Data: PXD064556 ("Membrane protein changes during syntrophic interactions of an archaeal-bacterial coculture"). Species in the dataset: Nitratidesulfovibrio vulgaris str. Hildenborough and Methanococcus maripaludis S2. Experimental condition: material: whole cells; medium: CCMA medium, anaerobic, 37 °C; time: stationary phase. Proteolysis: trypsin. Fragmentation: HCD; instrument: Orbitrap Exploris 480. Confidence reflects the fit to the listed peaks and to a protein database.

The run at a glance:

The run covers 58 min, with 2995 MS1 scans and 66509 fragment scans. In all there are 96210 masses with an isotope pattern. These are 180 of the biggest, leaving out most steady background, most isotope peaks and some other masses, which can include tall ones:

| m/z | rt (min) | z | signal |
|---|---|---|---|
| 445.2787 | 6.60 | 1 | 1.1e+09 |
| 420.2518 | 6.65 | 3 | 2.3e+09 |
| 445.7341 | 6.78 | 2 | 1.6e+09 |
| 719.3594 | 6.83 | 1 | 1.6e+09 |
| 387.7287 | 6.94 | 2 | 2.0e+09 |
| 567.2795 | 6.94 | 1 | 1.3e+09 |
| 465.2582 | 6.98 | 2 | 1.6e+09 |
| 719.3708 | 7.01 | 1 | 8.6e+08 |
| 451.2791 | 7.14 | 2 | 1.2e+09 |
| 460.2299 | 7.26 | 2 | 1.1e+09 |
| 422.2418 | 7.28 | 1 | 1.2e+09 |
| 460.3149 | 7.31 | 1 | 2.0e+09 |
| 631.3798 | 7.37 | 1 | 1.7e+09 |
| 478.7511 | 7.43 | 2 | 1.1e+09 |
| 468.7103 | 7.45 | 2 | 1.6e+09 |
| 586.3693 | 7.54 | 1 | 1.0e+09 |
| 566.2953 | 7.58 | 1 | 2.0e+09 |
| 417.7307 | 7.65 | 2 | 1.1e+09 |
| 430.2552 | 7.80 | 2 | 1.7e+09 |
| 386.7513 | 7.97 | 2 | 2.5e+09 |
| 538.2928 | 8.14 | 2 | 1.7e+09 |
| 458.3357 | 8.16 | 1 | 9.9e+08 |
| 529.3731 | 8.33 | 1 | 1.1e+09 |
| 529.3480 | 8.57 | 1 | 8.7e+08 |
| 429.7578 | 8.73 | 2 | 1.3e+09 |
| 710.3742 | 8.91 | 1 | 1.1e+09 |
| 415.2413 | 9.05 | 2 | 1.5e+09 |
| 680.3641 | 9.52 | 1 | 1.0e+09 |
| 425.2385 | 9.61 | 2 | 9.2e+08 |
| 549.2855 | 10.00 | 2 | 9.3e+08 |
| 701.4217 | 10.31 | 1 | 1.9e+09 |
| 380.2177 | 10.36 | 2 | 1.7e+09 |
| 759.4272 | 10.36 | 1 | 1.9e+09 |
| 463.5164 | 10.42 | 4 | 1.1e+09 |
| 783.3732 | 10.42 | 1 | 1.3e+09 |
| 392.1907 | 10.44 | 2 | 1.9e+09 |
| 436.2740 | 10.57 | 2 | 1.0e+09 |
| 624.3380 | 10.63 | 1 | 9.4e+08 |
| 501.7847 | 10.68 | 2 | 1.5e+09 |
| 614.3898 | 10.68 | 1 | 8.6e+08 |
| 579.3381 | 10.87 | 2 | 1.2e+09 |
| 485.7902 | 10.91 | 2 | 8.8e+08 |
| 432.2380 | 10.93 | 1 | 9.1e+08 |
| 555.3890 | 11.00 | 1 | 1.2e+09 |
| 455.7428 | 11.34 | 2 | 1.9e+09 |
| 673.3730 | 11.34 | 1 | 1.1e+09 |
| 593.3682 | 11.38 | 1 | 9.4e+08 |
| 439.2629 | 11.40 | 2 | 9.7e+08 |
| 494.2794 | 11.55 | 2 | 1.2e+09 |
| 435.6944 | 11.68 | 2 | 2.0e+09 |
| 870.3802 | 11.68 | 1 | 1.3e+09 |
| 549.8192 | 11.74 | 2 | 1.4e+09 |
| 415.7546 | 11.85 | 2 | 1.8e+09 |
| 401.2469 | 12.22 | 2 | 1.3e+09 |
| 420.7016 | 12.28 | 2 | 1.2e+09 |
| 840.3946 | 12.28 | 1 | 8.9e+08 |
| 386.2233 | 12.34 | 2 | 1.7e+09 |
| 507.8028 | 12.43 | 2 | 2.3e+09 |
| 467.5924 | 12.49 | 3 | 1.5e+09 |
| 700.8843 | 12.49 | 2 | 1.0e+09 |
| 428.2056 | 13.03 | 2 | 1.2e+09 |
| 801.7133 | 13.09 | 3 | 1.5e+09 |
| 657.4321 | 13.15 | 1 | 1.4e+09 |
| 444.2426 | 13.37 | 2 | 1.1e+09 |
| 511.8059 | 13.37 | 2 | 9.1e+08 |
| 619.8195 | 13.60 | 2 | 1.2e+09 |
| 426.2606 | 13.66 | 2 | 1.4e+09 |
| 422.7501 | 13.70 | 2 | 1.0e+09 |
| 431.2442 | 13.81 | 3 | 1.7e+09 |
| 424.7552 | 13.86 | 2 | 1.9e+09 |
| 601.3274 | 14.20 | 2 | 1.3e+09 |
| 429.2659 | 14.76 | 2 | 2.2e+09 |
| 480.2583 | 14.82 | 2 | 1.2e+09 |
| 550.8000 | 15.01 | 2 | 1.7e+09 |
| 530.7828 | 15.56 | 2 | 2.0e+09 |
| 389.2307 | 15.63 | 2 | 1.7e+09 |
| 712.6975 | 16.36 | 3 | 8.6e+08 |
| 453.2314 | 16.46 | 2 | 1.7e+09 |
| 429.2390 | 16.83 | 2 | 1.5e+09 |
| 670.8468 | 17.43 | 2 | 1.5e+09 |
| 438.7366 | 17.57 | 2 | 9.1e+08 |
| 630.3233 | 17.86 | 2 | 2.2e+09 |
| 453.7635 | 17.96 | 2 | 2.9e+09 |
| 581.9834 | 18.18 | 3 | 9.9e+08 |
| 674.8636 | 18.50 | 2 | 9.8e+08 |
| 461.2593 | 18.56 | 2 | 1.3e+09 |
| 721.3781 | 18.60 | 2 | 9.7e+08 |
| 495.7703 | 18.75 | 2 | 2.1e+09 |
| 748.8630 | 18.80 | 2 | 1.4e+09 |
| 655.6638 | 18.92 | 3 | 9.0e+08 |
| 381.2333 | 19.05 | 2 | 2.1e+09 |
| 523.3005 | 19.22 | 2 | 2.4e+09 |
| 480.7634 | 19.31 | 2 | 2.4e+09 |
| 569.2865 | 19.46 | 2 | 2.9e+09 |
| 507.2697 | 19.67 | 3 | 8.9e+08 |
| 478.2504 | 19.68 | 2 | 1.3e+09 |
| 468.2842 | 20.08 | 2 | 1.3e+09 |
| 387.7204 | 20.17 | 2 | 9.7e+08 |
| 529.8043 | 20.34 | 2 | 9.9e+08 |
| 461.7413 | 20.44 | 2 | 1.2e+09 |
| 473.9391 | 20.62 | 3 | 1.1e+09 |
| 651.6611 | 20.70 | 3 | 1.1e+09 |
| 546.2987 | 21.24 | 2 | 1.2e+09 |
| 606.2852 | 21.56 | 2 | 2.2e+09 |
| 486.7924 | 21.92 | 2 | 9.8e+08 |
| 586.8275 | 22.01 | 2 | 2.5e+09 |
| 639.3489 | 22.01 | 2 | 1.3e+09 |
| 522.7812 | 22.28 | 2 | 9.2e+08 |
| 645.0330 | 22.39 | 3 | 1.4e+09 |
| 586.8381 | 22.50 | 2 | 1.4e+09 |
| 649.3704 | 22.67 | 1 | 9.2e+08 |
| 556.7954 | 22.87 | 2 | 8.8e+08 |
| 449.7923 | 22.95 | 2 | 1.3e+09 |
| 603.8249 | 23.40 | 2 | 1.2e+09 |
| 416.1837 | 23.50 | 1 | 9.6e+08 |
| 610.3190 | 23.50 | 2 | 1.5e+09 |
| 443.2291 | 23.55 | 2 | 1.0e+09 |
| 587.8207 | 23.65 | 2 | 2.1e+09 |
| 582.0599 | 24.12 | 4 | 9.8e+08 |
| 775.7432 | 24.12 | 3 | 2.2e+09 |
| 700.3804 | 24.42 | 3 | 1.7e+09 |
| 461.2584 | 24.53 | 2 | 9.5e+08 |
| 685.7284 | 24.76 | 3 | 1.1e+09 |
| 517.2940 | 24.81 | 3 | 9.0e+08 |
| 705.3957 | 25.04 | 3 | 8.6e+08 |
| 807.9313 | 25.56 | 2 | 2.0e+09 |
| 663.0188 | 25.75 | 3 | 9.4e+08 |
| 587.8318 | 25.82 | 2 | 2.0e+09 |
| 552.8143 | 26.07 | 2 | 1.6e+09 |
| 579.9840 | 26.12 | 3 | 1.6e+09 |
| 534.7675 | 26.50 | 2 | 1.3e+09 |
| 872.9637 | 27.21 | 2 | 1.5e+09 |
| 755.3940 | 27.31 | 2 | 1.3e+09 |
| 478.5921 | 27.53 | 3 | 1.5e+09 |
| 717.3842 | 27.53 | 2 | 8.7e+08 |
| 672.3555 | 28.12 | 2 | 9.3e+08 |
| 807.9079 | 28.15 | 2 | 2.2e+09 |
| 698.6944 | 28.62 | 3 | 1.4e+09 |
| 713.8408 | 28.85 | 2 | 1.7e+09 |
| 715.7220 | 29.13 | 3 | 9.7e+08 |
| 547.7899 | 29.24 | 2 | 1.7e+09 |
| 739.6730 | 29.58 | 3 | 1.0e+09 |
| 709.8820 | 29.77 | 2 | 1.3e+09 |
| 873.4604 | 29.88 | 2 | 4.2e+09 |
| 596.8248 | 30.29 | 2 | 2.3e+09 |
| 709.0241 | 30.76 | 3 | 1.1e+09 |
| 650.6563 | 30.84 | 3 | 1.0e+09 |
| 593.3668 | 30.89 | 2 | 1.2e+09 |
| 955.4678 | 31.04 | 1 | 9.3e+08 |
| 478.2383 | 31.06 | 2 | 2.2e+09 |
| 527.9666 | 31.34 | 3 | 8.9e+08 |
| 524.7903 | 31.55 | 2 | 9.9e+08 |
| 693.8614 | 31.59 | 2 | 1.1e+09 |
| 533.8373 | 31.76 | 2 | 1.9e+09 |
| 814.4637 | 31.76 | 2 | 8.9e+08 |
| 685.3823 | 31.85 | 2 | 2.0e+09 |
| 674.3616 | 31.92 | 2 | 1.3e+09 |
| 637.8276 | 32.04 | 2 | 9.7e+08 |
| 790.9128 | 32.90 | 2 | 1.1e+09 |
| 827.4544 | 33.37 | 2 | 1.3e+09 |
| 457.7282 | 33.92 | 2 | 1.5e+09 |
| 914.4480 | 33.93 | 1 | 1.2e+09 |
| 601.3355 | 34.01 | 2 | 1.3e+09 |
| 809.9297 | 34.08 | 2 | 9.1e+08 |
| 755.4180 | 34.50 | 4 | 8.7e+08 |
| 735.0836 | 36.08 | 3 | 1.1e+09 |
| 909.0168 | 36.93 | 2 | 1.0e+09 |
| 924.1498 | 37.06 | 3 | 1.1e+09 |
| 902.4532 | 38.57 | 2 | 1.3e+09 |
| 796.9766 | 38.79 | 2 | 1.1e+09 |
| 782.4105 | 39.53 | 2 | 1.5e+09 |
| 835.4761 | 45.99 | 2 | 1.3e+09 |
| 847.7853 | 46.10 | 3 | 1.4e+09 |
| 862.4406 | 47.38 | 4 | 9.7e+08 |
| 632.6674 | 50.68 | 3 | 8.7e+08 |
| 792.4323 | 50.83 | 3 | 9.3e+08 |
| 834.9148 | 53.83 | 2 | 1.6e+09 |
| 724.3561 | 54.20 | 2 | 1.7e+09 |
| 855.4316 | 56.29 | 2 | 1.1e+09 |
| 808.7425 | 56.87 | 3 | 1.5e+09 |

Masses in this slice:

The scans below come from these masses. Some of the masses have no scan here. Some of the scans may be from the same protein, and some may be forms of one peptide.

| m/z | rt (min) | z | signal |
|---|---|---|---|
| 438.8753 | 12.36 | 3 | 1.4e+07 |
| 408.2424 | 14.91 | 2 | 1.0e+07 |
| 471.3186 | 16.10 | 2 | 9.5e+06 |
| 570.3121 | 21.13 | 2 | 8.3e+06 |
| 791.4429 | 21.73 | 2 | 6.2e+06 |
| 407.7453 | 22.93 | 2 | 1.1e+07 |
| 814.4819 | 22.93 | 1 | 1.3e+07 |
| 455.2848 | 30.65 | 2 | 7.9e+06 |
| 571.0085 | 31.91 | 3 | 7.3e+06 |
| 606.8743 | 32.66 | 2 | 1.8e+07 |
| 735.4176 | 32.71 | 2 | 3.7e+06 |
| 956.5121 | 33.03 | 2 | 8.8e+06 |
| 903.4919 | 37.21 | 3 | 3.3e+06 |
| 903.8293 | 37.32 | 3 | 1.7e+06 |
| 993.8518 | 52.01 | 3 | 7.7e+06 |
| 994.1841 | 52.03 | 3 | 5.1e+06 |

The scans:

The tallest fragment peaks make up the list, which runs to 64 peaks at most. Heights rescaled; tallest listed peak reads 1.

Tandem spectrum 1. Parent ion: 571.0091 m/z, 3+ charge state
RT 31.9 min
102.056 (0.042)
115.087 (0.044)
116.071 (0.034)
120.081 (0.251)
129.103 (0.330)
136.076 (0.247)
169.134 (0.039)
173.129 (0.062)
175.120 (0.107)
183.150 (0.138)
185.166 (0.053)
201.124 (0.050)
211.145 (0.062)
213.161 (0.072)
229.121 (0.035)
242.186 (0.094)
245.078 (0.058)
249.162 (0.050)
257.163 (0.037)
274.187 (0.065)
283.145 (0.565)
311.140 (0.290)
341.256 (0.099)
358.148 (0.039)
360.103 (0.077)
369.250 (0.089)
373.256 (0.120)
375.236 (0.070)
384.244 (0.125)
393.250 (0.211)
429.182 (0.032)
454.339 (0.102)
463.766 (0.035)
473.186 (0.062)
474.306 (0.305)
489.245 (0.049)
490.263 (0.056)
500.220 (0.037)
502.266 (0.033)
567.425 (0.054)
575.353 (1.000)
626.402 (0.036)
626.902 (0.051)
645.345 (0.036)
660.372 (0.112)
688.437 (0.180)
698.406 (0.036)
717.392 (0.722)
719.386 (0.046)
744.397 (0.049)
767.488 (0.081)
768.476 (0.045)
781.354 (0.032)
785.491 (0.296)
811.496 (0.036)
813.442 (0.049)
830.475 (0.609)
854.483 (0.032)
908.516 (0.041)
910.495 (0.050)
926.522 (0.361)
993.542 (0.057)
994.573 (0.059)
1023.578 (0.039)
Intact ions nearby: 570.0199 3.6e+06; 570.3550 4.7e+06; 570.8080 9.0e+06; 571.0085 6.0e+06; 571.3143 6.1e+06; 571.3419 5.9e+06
Possible peptides:
#1 LKVIIDEDPLTTVVR, 99%
Source protein: Cell shape-determining protein MreB (mreB-2, Q72BF5, Nitratidesulfovibrio vulgaris)
Interpreted peaks: 102.056: immonium E | 173.129: internal TV-CO | 175.120: y1+ | 183.150: internal PL-CO | 185.166: internal VI-CO | 201.124: internal TV | 211.145: internal PL | 213.161: internal VI | 229.121: internal ID | 242.186: b2+ | 245.078: internal DE | 257.163: y2-NH3+ | 274.187: y2+ | 341.256: b3+ | 360.103: internal DED | 373.256: y3+ | 384.244: y7-H2O++ | 393.250: y7++ | 454.339: b4+ | 463.766: b8++ | 473.186: internal IDED | 474.306: y4+ | 567.425: b5+ | 575.353: y5+ | 688.437: y6+ | 785.491: y7+ | 811.496: b7+ | 908.516: b8-H2O+ | 926.522: b8+ | 1023.578: b9+
Probable co-eluting peptide: FYIGGIDSIR, charge 2, m/z 570.81; its peaks: 311.140: b2+ | 375.236: y3+ | 490.263: y4+ | 660.372: y6+ | 717.392: y7+ | 830.475: y8+ | 993.542: y9+

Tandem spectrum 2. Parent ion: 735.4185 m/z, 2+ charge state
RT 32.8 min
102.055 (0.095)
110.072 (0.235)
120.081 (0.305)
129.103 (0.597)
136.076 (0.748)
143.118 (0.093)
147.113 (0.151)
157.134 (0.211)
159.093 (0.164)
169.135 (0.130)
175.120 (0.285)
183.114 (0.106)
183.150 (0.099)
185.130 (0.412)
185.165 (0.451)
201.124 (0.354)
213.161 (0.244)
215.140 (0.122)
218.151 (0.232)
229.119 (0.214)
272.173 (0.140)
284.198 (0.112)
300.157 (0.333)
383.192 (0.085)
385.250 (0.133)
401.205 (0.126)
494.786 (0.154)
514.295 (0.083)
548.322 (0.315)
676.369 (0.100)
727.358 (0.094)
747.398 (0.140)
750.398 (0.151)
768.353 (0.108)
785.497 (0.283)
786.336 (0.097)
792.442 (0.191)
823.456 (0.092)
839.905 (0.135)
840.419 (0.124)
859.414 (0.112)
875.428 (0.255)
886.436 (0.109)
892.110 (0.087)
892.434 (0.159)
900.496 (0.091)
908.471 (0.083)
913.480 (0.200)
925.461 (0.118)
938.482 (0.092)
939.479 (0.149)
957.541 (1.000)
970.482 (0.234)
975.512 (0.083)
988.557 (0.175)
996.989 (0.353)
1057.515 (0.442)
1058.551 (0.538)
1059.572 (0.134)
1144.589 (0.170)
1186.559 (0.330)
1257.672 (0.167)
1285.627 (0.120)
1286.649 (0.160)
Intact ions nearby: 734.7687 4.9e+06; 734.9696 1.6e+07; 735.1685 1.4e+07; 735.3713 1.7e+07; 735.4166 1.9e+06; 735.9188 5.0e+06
Against scan 1, the neutral mass is about 241.18 Da lighter. Shared peaks include that scan's y1+ and y7+. Shifted by that mass: that scan's b4+ to 213.161 (b2+ here).
Possible peptides:
#1 VIIDEDPLTTVVR, 90%
Source protein: Cell shape-determining protein MreB (mreB-2, Q72BF5, Nitratidesulfovibrio vulgaris)
Interpreted peaks: 102.055: immonium E | 175.120: y1+ | 185.165: a2+ | 213.161: b2+ | 785.497: y7+ | 1144.589: y10+ | 1257.672: y11+

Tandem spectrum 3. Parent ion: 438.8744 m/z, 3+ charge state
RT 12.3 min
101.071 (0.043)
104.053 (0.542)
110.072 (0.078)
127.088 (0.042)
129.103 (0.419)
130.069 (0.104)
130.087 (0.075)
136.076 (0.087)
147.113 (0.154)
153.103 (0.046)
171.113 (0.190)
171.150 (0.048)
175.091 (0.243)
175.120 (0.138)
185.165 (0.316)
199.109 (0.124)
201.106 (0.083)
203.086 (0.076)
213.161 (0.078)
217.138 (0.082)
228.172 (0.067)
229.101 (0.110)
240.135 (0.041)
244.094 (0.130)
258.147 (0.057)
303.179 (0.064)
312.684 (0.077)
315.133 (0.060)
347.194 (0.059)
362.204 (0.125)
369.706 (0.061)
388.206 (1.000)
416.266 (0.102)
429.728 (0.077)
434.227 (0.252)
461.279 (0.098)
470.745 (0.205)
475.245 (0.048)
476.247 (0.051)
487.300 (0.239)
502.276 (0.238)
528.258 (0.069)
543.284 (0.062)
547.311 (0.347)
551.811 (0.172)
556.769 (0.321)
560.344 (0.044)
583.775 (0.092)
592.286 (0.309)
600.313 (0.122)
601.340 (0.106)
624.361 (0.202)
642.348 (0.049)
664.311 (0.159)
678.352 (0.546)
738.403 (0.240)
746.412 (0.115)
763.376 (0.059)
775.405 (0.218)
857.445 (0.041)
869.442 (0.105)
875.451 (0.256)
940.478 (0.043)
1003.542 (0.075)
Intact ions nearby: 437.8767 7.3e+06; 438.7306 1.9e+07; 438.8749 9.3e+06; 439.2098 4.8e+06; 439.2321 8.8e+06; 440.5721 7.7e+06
Possible peptides:
#1 MAGDAMNHAIQR, 99%
Source protein: Cell shape-determining protein MreB (mreB-2, Q72BF5, Nitratidesulfovibrio vulgaris)
Interpreted peaks: 101.071: immonium Q | 104.053: immonium M | 110.072: immonium H | 175.091: a2+ | 175.120: y1+ | 203.086: b2+ | 244.094: internal AGD | 303.179: y2+ | 312.684: y5++ | 315.133: internal AGDA | 369.706: y6++ | 416.266: y3+ | 470.745: y8++ | 487.300: y4+ | 528.258: y9++ | 556.769: y10++ | 583.775: y11-NH3++ | 592.286: y11++ | 624.361: y5+ | 738.403: y6+ | 869.442: y7+ | 940.478: y8+
Probable co-eluting peptide: TPMISAEK, charge 2, m/z 438.73; its peaks: 147.113: y1+ | 199.109: b2+ | 347.194: y3+ | 434.227: y4+ | 547.311: y5+ | 678.352: y6+ | 775.405: y7+

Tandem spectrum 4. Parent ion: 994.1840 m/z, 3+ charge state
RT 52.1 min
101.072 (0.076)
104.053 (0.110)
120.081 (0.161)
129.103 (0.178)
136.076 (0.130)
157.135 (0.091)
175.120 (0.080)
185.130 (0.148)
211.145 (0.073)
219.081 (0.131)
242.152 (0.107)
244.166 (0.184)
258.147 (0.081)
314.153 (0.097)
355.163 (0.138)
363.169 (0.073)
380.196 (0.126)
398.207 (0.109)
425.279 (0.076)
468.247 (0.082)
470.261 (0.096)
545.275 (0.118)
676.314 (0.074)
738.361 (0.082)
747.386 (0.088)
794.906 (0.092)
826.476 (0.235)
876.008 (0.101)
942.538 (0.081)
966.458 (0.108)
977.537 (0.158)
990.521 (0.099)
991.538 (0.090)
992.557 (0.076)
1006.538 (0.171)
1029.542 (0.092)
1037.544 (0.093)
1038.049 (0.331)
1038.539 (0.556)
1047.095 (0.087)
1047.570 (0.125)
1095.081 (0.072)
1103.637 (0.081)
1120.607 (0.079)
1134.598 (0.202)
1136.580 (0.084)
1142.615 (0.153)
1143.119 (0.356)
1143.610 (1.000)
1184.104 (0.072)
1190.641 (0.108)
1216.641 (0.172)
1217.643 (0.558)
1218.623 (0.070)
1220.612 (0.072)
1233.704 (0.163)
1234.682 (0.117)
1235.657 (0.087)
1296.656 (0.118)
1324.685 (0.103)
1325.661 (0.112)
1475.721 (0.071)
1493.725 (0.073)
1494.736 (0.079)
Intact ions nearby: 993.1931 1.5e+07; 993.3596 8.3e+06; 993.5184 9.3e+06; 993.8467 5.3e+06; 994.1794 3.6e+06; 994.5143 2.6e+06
Possible peptides:
#1 MSIGSAFPLPEQLLMEVSGKDMLTGTPK at M+3, 75%
#2 MSIGSAFPLPEQ(+0.98)LLMEVSGKDMLTGTPK at M+2, 15%
The extra dalton could be deamidation or an isotope peak.
Source protein: Cell shape-determining protein MreB (mreB-2, Q72BF5, Nitratidesulfovibrio vulgaris)
Interpreted peaks (best match): 101.072: immonium Q | 104.053: immonium M | 120.081: immonium F | 129.103: y1-H2O+ | 219.081: b2+ | 244.166: y2+ | 258.147: internal SIG | 314.153: b3-H2O+ | 355.163: internal PEQ | 363.169: internal GSAF | 468.247: internal LPEQ | 676.314: b7-H2O+ | 738.361: y14-H2O++ | 747.386: y14++ | 794.906: y15-H2O++ | 990.521: y9+ | 1029.542: y10-H2O+ | 1037.544: y19++ | 1038.049: y19++ 13C | 1047.570: y10+ | 1134.598: y11+ | 1142.615: y21++ | 1143.119: y21++ 13C | 1216.641: y12-NH3+ | 1217.643: y12-NH3+ 13C | 1475.721: y14-H2O+ | 1493.725: y14+ | 1494.736: y14+ 13C

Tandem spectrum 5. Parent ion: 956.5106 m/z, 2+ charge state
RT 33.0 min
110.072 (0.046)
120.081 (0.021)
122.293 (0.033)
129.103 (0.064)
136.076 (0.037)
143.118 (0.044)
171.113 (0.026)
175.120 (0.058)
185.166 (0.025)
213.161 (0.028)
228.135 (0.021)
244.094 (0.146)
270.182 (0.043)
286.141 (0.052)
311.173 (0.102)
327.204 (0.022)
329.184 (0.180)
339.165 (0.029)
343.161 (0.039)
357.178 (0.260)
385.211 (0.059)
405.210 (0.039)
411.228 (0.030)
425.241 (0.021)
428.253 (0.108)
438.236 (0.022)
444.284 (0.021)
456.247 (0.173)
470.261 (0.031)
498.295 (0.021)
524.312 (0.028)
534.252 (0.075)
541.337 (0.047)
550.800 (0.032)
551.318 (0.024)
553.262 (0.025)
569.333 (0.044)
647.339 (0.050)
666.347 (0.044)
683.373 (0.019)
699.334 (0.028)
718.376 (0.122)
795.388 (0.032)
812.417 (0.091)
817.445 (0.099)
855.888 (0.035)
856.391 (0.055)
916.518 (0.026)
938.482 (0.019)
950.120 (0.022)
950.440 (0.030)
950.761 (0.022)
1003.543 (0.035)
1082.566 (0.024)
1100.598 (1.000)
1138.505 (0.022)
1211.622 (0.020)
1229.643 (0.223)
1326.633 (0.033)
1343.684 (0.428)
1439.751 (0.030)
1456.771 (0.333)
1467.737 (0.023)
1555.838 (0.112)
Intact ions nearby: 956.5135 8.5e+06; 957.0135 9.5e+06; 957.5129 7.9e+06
Possible peptides:
#1 ADGIVLNEPSVVAIETER, 99%
Source protein: Cell shape-determining protein MreB (mreB-2, Q72BF5, Nitratidesulfovibrio vulgaris)
Interpreted peaks: 143.118: internal GI-CO | 171.113: internal GI | 175.120: y1+ | 185.166: internal IV-CO | 213.161: internal IV | 228.135: internal LN | 244.094: b3+ | 270.182: internal GIV | 286.141: internal DGI | 327.204: internal VLN | 329.184: a4+ | 339.165: b4-H2O+ | 357.178: b4+ | 385.211: internal DGIV | 405.210: y3+ | 428.253: a5+ | 438.236: b5-H2O+ | 456.247: b5+ | 534.252: y4+ | 541.337: a6+ | 550.800: y10++ | 551.318: b6-H2O+ | 569.333: b6+ | 647.339: y5+ | 666.347: b7-NH3+ | 683.373: b7+ | 718.376: y6+ | 795.388: b8-NH3+ | 812.417: b8+ | 817.445: y7+ | 916.518: y8+ | 1003.543: y9+ | 1100.598: y10+ | 1211.622: y11-H2O+ | 1229.643: y11+ | 1343.684: y12+ | 1439.751: y13-NH3+ | 1456.771: y13+ | 1555.838: y14+

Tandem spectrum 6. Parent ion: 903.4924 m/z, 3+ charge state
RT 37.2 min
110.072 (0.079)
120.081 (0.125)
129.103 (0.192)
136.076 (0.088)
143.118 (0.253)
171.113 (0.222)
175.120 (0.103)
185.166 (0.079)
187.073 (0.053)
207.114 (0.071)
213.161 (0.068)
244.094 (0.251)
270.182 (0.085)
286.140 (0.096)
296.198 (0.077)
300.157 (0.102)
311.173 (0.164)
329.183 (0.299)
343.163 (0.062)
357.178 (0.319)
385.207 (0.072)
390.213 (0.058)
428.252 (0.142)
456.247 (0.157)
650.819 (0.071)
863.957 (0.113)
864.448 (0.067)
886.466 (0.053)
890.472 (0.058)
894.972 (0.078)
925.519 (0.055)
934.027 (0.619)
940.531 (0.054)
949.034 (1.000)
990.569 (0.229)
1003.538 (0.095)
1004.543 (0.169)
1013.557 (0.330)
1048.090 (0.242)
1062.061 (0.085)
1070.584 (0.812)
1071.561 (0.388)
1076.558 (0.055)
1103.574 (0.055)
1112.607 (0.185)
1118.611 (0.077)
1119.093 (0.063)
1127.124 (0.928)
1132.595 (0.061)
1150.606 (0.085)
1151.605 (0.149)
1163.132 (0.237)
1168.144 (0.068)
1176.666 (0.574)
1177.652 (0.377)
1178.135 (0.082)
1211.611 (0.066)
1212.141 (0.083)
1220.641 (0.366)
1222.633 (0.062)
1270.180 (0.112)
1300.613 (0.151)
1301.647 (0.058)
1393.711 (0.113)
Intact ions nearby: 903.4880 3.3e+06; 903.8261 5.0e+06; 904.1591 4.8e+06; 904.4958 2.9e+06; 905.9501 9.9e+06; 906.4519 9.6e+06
Compared with scan 5, the neutral mass is about 796.45 Da heavier. Shared peaks include scan 5's b3+, b4+, b5+ and y1+. Shifted by that mass, divided by the ion's charge: scan 5's y10++ to 949.034 (y18++ here).
Possible peptides:
#1 ADGIVLNEPSVVAIETERNSVLAVGR, 90%
Source protein: Cell shape-determining protein MreB (mreB-2, Q72BF5, Nitratidesulfovibrio vulgaris)
Interpreted peaks: 143.118: internal GI-CO | 171.113: internal GI | 175.120: y1+ | 185.166: internal IV-CO | 187.073: b2+ | 213.161: internal IV | 244.094: b3+ | 270.182: internal GIV | 286.140: internal DGI | 329.183: a4+ | 357.178: b4+ | 428.252: a5+ | 456.247: b5+ | 940.531: y18-NH3++ | 949.034: y18++ | 1004.543: y19-H2O++ | 1013.557: y19++ | 1062.061: y20-NH3++ | 1070.584: y20++ | 1118.611: y21-NH3++ | 1127.124: y21++ | 1168.144: y22-NH3++ | 1176.666: y22++

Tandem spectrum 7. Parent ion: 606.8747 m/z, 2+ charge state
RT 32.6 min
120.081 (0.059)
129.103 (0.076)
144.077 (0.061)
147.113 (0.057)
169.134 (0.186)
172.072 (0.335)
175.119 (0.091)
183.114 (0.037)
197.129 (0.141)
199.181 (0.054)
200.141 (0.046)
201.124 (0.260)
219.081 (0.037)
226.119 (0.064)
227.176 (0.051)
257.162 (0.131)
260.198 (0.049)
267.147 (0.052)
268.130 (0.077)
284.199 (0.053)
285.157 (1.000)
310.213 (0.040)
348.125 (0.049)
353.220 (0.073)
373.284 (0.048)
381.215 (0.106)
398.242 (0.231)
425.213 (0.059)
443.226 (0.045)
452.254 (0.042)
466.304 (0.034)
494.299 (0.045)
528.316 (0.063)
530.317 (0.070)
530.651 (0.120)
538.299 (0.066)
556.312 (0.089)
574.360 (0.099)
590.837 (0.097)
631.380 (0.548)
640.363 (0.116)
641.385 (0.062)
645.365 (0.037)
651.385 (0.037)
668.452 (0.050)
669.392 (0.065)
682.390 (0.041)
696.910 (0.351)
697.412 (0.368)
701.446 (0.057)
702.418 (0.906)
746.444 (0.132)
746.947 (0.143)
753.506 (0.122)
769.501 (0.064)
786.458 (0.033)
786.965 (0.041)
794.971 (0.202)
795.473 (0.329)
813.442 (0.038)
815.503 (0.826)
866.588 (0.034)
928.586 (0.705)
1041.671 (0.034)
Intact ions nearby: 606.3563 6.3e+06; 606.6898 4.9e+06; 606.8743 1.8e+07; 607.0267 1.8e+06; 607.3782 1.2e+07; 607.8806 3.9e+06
Possible peptides:
#1 NGLLLAGGGSLLK, 99%
Source protein: Cell shape-determining protein MreB (mreB-2, Q72BF5, Nitratidesulfovibrio vulgaris)
Interpreted peaks: 129.103: y1-H2O+ | 144.077: a2+ | 147.113: y1+ | 172.072: b2+ | 183.114: internal SL-H2O | 199.181: internal LL-CO | 201.124: internal SL | 227.176: internal LL | 257.162: a3+ | 260.198: y2+ | 267.147: b3-H2O+ | 268.130: b3-NH3+ | 284.199: internal GLL | 285.157: b3+ | 373.284: y3+ | 381.215: b4-NH3+ | 398.242: b4+ | 494.299: b5-NH3+ | 574.360: y6+ | 631.380: y7+ | 702.418: y8+ | 815.503: y9+ | 928.586: y10+ | 1041.671: y11+

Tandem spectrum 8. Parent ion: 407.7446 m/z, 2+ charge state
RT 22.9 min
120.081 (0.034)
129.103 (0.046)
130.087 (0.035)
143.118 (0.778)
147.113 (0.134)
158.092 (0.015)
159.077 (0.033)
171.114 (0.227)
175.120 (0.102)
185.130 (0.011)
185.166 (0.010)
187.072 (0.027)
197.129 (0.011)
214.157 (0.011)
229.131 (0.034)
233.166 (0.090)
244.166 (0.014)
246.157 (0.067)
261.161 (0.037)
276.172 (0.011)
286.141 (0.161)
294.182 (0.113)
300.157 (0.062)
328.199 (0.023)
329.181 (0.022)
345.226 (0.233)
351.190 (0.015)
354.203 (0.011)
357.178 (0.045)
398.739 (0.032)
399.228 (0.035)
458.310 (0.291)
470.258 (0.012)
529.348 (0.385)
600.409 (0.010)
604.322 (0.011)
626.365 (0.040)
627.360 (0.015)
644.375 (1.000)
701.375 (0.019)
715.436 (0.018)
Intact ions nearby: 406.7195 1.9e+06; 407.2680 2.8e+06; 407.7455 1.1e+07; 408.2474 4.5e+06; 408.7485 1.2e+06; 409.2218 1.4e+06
Possible peptides:
#1 GLDALVAR, 99%
Source protein: Cell shape-determining protein MreB (mreB-2, Q72BF5, Nitratidesulfovibrio vulgaris)
Interpreted peaks: 143.118: a2+ | 158.092: y1-NH3+ | 159.077: internal DA-CO | 171.114: b2+ | 175.120: y1+ | 185.130: internal AL | 187.072: internal DA | 229.131: y2-NH3+ | 246.157: y2+ | 286.141: b3+ | 300.157: internal LDA | 328.199: y3-NH3+ | 329.181: a4+ | 345.226: y3+ | 357.178: b4+ | 398.739: precursor-H2O++ | 399.228: precursor-NH3++ | 458.310: y4+ | 470.258: b5+ | 529.348: y5+ | 626.365: y6-H2O+ | 644.375: y6+

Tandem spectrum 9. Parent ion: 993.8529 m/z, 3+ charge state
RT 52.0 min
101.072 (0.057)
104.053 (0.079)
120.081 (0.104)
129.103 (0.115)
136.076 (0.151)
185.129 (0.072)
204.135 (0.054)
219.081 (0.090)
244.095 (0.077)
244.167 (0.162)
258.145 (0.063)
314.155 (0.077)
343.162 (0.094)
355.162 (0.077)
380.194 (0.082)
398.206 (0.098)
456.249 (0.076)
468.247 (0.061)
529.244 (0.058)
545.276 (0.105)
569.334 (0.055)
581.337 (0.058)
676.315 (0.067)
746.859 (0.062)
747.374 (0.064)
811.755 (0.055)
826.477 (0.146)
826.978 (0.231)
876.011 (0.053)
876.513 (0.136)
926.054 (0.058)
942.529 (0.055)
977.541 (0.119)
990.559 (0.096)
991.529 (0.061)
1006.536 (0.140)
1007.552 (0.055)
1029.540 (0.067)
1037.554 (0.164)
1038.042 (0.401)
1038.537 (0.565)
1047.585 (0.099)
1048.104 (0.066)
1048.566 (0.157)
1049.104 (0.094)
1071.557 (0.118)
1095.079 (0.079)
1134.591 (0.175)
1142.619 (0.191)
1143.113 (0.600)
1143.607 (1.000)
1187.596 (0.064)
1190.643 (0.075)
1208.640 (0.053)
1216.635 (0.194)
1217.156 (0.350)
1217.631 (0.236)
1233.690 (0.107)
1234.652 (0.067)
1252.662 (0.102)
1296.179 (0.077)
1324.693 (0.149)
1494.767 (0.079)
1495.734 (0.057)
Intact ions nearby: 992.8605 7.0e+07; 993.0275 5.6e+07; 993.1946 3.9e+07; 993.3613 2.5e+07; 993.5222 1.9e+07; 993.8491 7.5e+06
Possible peptides:
#1 MSIGSAFPLPEQ(+0.98)LLMEVSGKDMLTGTPK at M+1, 55%
#2 MSIGSAFPLPEQLLMEVSGKDMLTGTPK at M+2, 35%
The extra dalton could be deamidation or an isotope peak.
Source protein: Cell shape-determining protein MreB (mreB-2, Q72BF5, Nitratidesulfovibrio vulgaris)
Interpreted peaks (best match): 104.053: immonium M | 120.081: immonium F | 129.103: y1-H2O+ | 219.081: b2+ | 244.167: y2+ | 258.145: internal SIG | 314.155: b3-H2O+ | 529.244: b6-H2O+ | 676.315: b7-H2O+ | 747.374: y14++ | 1029.540: y10-H2O+ | 1038.042: y19++ | 1038.537: y19++ 13C | 1134.591: y11+ | 1143.113: y21++ | 1143.607: y21++ 13C | 1216.635: y22++

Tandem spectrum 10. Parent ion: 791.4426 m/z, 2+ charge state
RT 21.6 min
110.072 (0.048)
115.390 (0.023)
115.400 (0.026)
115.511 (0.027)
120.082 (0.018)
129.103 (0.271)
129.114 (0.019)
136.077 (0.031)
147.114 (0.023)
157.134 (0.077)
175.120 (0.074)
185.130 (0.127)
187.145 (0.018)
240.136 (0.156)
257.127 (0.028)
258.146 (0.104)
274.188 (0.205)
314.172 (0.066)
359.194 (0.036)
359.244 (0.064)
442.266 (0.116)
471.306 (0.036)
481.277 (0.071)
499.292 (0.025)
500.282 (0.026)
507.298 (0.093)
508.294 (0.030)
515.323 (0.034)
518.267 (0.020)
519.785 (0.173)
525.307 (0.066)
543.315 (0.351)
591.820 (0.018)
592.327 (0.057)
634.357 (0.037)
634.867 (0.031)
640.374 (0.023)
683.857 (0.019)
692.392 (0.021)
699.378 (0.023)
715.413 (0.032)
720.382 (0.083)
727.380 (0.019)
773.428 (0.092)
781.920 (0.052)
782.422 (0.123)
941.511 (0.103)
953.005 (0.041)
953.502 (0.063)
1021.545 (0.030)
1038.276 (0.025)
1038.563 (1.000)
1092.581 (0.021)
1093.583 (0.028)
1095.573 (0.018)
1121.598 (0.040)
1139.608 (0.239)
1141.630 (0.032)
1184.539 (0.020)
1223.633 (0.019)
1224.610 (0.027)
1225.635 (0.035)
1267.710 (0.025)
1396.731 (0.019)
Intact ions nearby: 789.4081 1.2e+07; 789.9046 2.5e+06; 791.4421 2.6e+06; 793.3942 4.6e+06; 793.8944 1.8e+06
Possible peptides:
#1 ALEKTPPELAGDIAR at M+1, 99%
Source protein: Cell shape-determining protein MreB (mreB-2, Q72BF5, Nitratidesulfovibrio vulgaris)
Interpreted peaks: 129.114: immonium R | 157.134: a2+ | 175.120: y1+ | 185.130: b2+ | 240.136: internal EK-H2O | 258.146: internal EK | 314.172: b3+ | 359.194: internal EKT | 359.244: y3+ | 442.266: b4+ | 481.277: b9-H2O++ | 515.323: a5+ | 519.785: y10++ | 525.307: b5-H2O+ | 543.315: b5+ | 634.357: y12++ | 640.374: b6+ | 715.413: y7+ | 782.422: precursor-NH3++ | 941.511: y9+ | 1021.545: y10-NH3+ | 1038.563: y10+ | 1121.598: y11-H2O+ | 1139.608: y11+ | 1267.710: y12+

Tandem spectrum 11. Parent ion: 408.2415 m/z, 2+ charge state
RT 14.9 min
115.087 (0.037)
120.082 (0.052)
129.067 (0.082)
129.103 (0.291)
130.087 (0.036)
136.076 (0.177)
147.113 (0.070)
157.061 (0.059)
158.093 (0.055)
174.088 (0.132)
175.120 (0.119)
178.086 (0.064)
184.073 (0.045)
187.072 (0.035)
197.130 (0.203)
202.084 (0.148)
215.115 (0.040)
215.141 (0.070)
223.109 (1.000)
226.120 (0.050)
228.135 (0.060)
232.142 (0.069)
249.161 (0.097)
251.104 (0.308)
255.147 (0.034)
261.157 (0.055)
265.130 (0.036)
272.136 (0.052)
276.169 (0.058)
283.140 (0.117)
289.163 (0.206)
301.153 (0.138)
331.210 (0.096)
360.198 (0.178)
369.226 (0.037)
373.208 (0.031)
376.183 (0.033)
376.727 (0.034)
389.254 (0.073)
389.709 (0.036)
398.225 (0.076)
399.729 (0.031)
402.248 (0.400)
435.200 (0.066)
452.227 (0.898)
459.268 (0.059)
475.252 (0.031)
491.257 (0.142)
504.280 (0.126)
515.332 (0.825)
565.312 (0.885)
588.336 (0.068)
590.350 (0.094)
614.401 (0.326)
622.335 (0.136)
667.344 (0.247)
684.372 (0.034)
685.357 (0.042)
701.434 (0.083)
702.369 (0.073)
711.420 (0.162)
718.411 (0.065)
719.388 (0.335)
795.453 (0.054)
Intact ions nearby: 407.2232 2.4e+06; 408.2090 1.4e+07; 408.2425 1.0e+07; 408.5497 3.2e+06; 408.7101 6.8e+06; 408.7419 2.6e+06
Possible peptides:
#1 NSVLAVGR, 99%
Source protein: Cell shape-determining protein MreB (mreB-2, Q72BF5, Nitratidesulfovibrio vulgaris)
Interpreted peaks: 158.093: y1-NH3+ | 174.088: a2+ | 175.120: y1+ | 184.073: b2-H2O+ | 202.084: b2+ | 215.115: y2-NH3+ | 228.135: internal AVG | 232.142: y2+ | 283.140: b3-H2O+ | 301.153: b3+ | 331.210: y3+ | 399.729: precursor-NH3++ | 402.248: y4+ | 515.332: y5+ | 614.401: y6+ | 701.434: y7+

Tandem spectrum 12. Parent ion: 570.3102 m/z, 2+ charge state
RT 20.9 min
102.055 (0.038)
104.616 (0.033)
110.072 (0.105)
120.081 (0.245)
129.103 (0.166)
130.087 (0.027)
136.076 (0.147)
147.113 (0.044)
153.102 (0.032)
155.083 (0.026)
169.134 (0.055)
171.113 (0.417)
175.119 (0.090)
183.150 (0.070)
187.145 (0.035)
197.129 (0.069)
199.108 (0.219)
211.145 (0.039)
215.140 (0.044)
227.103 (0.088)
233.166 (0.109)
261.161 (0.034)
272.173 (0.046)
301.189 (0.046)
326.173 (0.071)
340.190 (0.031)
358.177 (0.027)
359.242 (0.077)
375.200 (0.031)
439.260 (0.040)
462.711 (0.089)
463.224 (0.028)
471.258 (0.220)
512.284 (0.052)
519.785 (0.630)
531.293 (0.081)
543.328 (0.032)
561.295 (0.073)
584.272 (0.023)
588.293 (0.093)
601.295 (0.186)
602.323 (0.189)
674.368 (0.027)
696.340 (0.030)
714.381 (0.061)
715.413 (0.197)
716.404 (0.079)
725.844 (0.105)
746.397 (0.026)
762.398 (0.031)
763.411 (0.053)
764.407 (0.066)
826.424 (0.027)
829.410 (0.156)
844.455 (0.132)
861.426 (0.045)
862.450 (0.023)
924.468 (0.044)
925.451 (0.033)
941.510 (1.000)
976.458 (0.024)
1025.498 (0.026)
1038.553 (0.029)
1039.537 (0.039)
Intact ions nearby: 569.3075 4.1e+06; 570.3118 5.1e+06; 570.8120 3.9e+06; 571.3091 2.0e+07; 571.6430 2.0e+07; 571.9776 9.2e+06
Possible peptides:
#1 TPPELAGDIAR, 99%
Source protein: Cell shape-determining protein MreB (mreB-2, Q72BF5, Nitratidesulfovibrio vulgaris)
Interpreted peaks: 102.055: immonium E | 171.113: a2+ | 175.119: y1+ | 199.108: b2+ | 227.103: internal PE | 340.190: internal PEL | 359.242: y3+ | 471.258: y9++ | 519.785: y10++ | 531.293: y5+ | 602.323: y6+ | 715.413: y7+ | 844.455: y8+ | 941.510: y9+ | 1038.553: y10+

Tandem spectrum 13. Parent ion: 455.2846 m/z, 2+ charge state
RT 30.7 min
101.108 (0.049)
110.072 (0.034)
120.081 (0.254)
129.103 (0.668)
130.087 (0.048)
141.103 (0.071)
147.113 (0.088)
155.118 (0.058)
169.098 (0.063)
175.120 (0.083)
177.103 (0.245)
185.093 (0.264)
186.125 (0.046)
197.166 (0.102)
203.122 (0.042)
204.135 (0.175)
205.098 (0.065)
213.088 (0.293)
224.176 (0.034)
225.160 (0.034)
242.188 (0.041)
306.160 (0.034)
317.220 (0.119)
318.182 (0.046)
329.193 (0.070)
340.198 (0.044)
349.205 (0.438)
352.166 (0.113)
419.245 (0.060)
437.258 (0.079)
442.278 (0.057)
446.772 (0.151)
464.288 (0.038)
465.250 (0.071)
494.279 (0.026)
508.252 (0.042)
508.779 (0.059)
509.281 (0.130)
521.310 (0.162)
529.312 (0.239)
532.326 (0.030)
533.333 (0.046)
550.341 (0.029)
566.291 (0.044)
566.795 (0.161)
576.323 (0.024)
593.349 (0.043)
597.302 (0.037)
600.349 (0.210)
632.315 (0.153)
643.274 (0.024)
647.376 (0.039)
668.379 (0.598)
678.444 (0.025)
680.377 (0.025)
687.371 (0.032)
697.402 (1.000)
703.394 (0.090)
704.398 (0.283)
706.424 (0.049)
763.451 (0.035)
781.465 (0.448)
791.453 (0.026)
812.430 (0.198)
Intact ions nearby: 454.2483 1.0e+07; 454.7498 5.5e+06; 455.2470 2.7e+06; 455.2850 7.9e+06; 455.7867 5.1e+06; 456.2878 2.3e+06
Possible peptides:
#1 KLFGFLGK, 99%
Source protein: Cell shape-determining protein MreB (mreB-2, Q72BF5, Nitratidesulfovibrio vulgaris)
Interpreted peaks: 101.108: a1+ | 120.081: immonium F | 129.103: y1-H2O+ | 130.087: y1-NH3+ | 147.113: y1+ | 186.125: y2-H2O+ | 204.135: y2+ | 224.176: b2-H2O+ | 225.160: b2-NH3+ | 242.188: b2+ | 317.220: y3+ | 318.182: internal LFG | 352.166: internal FGF | 446.772: precursor-NH3++ | 464.288: y4+ | 465.250: internal LFGF | 521.310: y5+ | 576.323: b5-NH3+ | 593.349: b5+ | 668.379: y6+ | 763.451: b7+ | 781.465: y7+

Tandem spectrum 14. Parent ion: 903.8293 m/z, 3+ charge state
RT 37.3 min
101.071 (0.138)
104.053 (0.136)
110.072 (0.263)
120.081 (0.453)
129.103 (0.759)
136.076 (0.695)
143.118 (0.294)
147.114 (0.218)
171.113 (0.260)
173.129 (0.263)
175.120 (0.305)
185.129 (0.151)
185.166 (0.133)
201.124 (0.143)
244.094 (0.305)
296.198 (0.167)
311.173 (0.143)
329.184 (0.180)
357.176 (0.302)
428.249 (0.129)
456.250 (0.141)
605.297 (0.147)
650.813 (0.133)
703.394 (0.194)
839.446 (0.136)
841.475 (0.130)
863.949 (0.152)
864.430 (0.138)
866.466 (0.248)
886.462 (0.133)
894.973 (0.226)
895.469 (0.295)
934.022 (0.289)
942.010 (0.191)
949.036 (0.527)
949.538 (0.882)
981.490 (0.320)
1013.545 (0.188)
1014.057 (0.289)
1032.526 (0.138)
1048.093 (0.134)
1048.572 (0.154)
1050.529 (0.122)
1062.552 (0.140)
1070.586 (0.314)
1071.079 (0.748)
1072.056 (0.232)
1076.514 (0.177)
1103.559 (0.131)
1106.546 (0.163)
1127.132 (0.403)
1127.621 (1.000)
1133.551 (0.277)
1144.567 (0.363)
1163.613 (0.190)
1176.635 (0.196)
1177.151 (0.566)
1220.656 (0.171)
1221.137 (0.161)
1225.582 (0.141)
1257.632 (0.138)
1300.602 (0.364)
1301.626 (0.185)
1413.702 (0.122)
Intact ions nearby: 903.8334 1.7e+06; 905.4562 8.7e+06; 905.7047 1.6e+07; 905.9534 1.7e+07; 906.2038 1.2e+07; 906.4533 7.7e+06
Compared with scan 6, this peptide measures about 1.01 Da heavier. The peaks in common include scan 6's b3+, b4+, b5+, y1+, y18++ and y19++. Shifted by that mass, divided by the ion's charge: scan 6's y20++ to 1071.079, y21++ to 1127.621, y22++ to 1177.151.
Possible peptides:
#1 ADGIVLN(+0.98)EPSVVAIETERNSVLAVGR, 60%
#2 ADGIVLNEPSVVAIETERN(+0.98)SVLAVGR, 20%
#3 ADGIVLNEPSVVAIETERNSVLAVGR at M+1, 10%
The extra dalton could be deamidation or an isotope peak.
Source protein: Cell shape-determining protein MreB (mreB-2, Q72BF5, Nitratidesulfovibrio vulgaris)
Interpreted peaks (best match): 175.120: y1+ | 244.094: b3+ | 329.184: a4+ | 357.176: b4+ | 456.250: b5+ | 949.036: y18++ | 949.538: y18++ 13C | 1013.545: y19++ | 1062.552: y20-NH3++ | 1071.079: y20++ | 1127.621: y21++ | 1177.151: y22++

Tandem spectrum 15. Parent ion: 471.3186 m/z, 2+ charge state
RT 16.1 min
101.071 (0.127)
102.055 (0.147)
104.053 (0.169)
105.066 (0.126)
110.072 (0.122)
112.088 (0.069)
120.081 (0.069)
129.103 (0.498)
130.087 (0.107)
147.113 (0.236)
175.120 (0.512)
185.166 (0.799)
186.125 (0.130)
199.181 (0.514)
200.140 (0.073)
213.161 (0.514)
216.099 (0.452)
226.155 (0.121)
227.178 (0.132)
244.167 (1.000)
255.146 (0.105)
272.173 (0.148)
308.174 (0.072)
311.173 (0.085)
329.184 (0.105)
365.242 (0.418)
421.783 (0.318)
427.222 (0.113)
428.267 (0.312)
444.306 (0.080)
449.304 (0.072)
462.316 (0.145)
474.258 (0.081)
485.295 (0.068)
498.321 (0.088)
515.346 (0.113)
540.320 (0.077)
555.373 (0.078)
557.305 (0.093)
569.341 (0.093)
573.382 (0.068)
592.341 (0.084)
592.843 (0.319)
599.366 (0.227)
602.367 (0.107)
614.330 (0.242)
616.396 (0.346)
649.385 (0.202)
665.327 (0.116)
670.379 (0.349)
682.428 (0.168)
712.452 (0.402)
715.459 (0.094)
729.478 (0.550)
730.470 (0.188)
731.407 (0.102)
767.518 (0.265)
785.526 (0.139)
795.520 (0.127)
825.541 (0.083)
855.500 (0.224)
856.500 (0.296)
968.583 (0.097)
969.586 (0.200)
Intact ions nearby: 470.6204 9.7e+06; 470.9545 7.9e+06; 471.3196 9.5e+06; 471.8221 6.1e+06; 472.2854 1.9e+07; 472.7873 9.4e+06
Possible peptides:
#1 VILTAIRR, 99%
Source protein: Cell shape-determining protein MreB (mreB-2, Q72BF5, Nitratidesulfovibrio vulgaris)
Interpreted peaks: 112.088: immonium R-NH3 | 175.120: y1+ | 185.166: a2+ | 213.161: b2+ | 365.242: y6++ | 421.783: y7++ | 444.306: y3+ | 462.316: precursor-H2O++ | 515.346: y4+ | 599.366: y5-NH3+ | 616.396: y5+ | 712.452: y6-NH3+ | 729.478: y6+ | 767.518: b7+ | 825.541: y7-NH3+
Probable co-eluting peptide: ILSQIGKPVTEPK, charge 3, m/z 470.62; its peaks: 147.113: y1+ | 227.178: b2+ | 244.167: y2+ | 474.258: y4+ | 670.379: y6+ | 855.500: y8+ | 968.583: y9+

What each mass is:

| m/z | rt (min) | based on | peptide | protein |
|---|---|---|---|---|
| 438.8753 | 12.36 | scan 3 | MAGDAMNHAIQR | mreB-2 |
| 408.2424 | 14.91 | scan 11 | NSVLAVGR | mreB-2 |
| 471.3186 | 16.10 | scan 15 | VILTAIRR | mreB-2 |
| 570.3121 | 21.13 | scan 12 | TPPELAGDIAR | mreB-2 |
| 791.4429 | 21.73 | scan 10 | ALEKTPPELAGDIAR at M+1 | mreB-2 |
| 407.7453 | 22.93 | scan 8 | GLDALVAR | mreB-2 |
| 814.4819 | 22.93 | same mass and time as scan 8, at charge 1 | GLDALVAR | mreB-2 |
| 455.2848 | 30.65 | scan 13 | KLFGFLGK | mreB-2 |
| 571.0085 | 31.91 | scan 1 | LKVIIDEDPLTTVVR | mreB-2 |
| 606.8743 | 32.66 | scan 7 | NGLLLAGGGSLLK | mreB-2 |
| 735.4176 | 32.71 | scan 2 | VIIDEDPLTTVVR | mreB-2 |
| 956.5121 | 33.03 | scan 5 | ADGIVLNEPSVVAIETER | mreB-2 |
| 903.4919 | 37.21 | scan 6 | ADGIVLNEPSVVAIETERNSVLAVGR | mreB-2 |
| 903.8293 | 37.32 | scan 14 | ADGIVLN(+0.98)EPSVVAIETERNSVLAVGR (uncertain) | mreB-2 |
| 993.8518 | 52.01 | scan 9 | MSIGSAFPLPEQ(+0.98)LLMEVSGKDMLTGTPK at M+1 (uncertain) | mreB-2 |
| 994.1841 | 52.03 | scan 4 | MSIGSAFPLPEQLLMEVSGKDMLTGTPK at M+3 (uncertain) | mreB-2 |

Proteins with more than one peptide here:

- Scans 1, 2, 3, 4, 5, 6, 7, 8, 9, 10, 11, 12, 13, 14 and 15: 13 peptides of Cell shape-determining protein MreB (mreB-2, Q72BF5, Nitratidesulfovibrio vulgaris). These scans cover residues 4-11, 28-53, 184-195, 215-242, 261-304 and 308-322 of its 340 residues.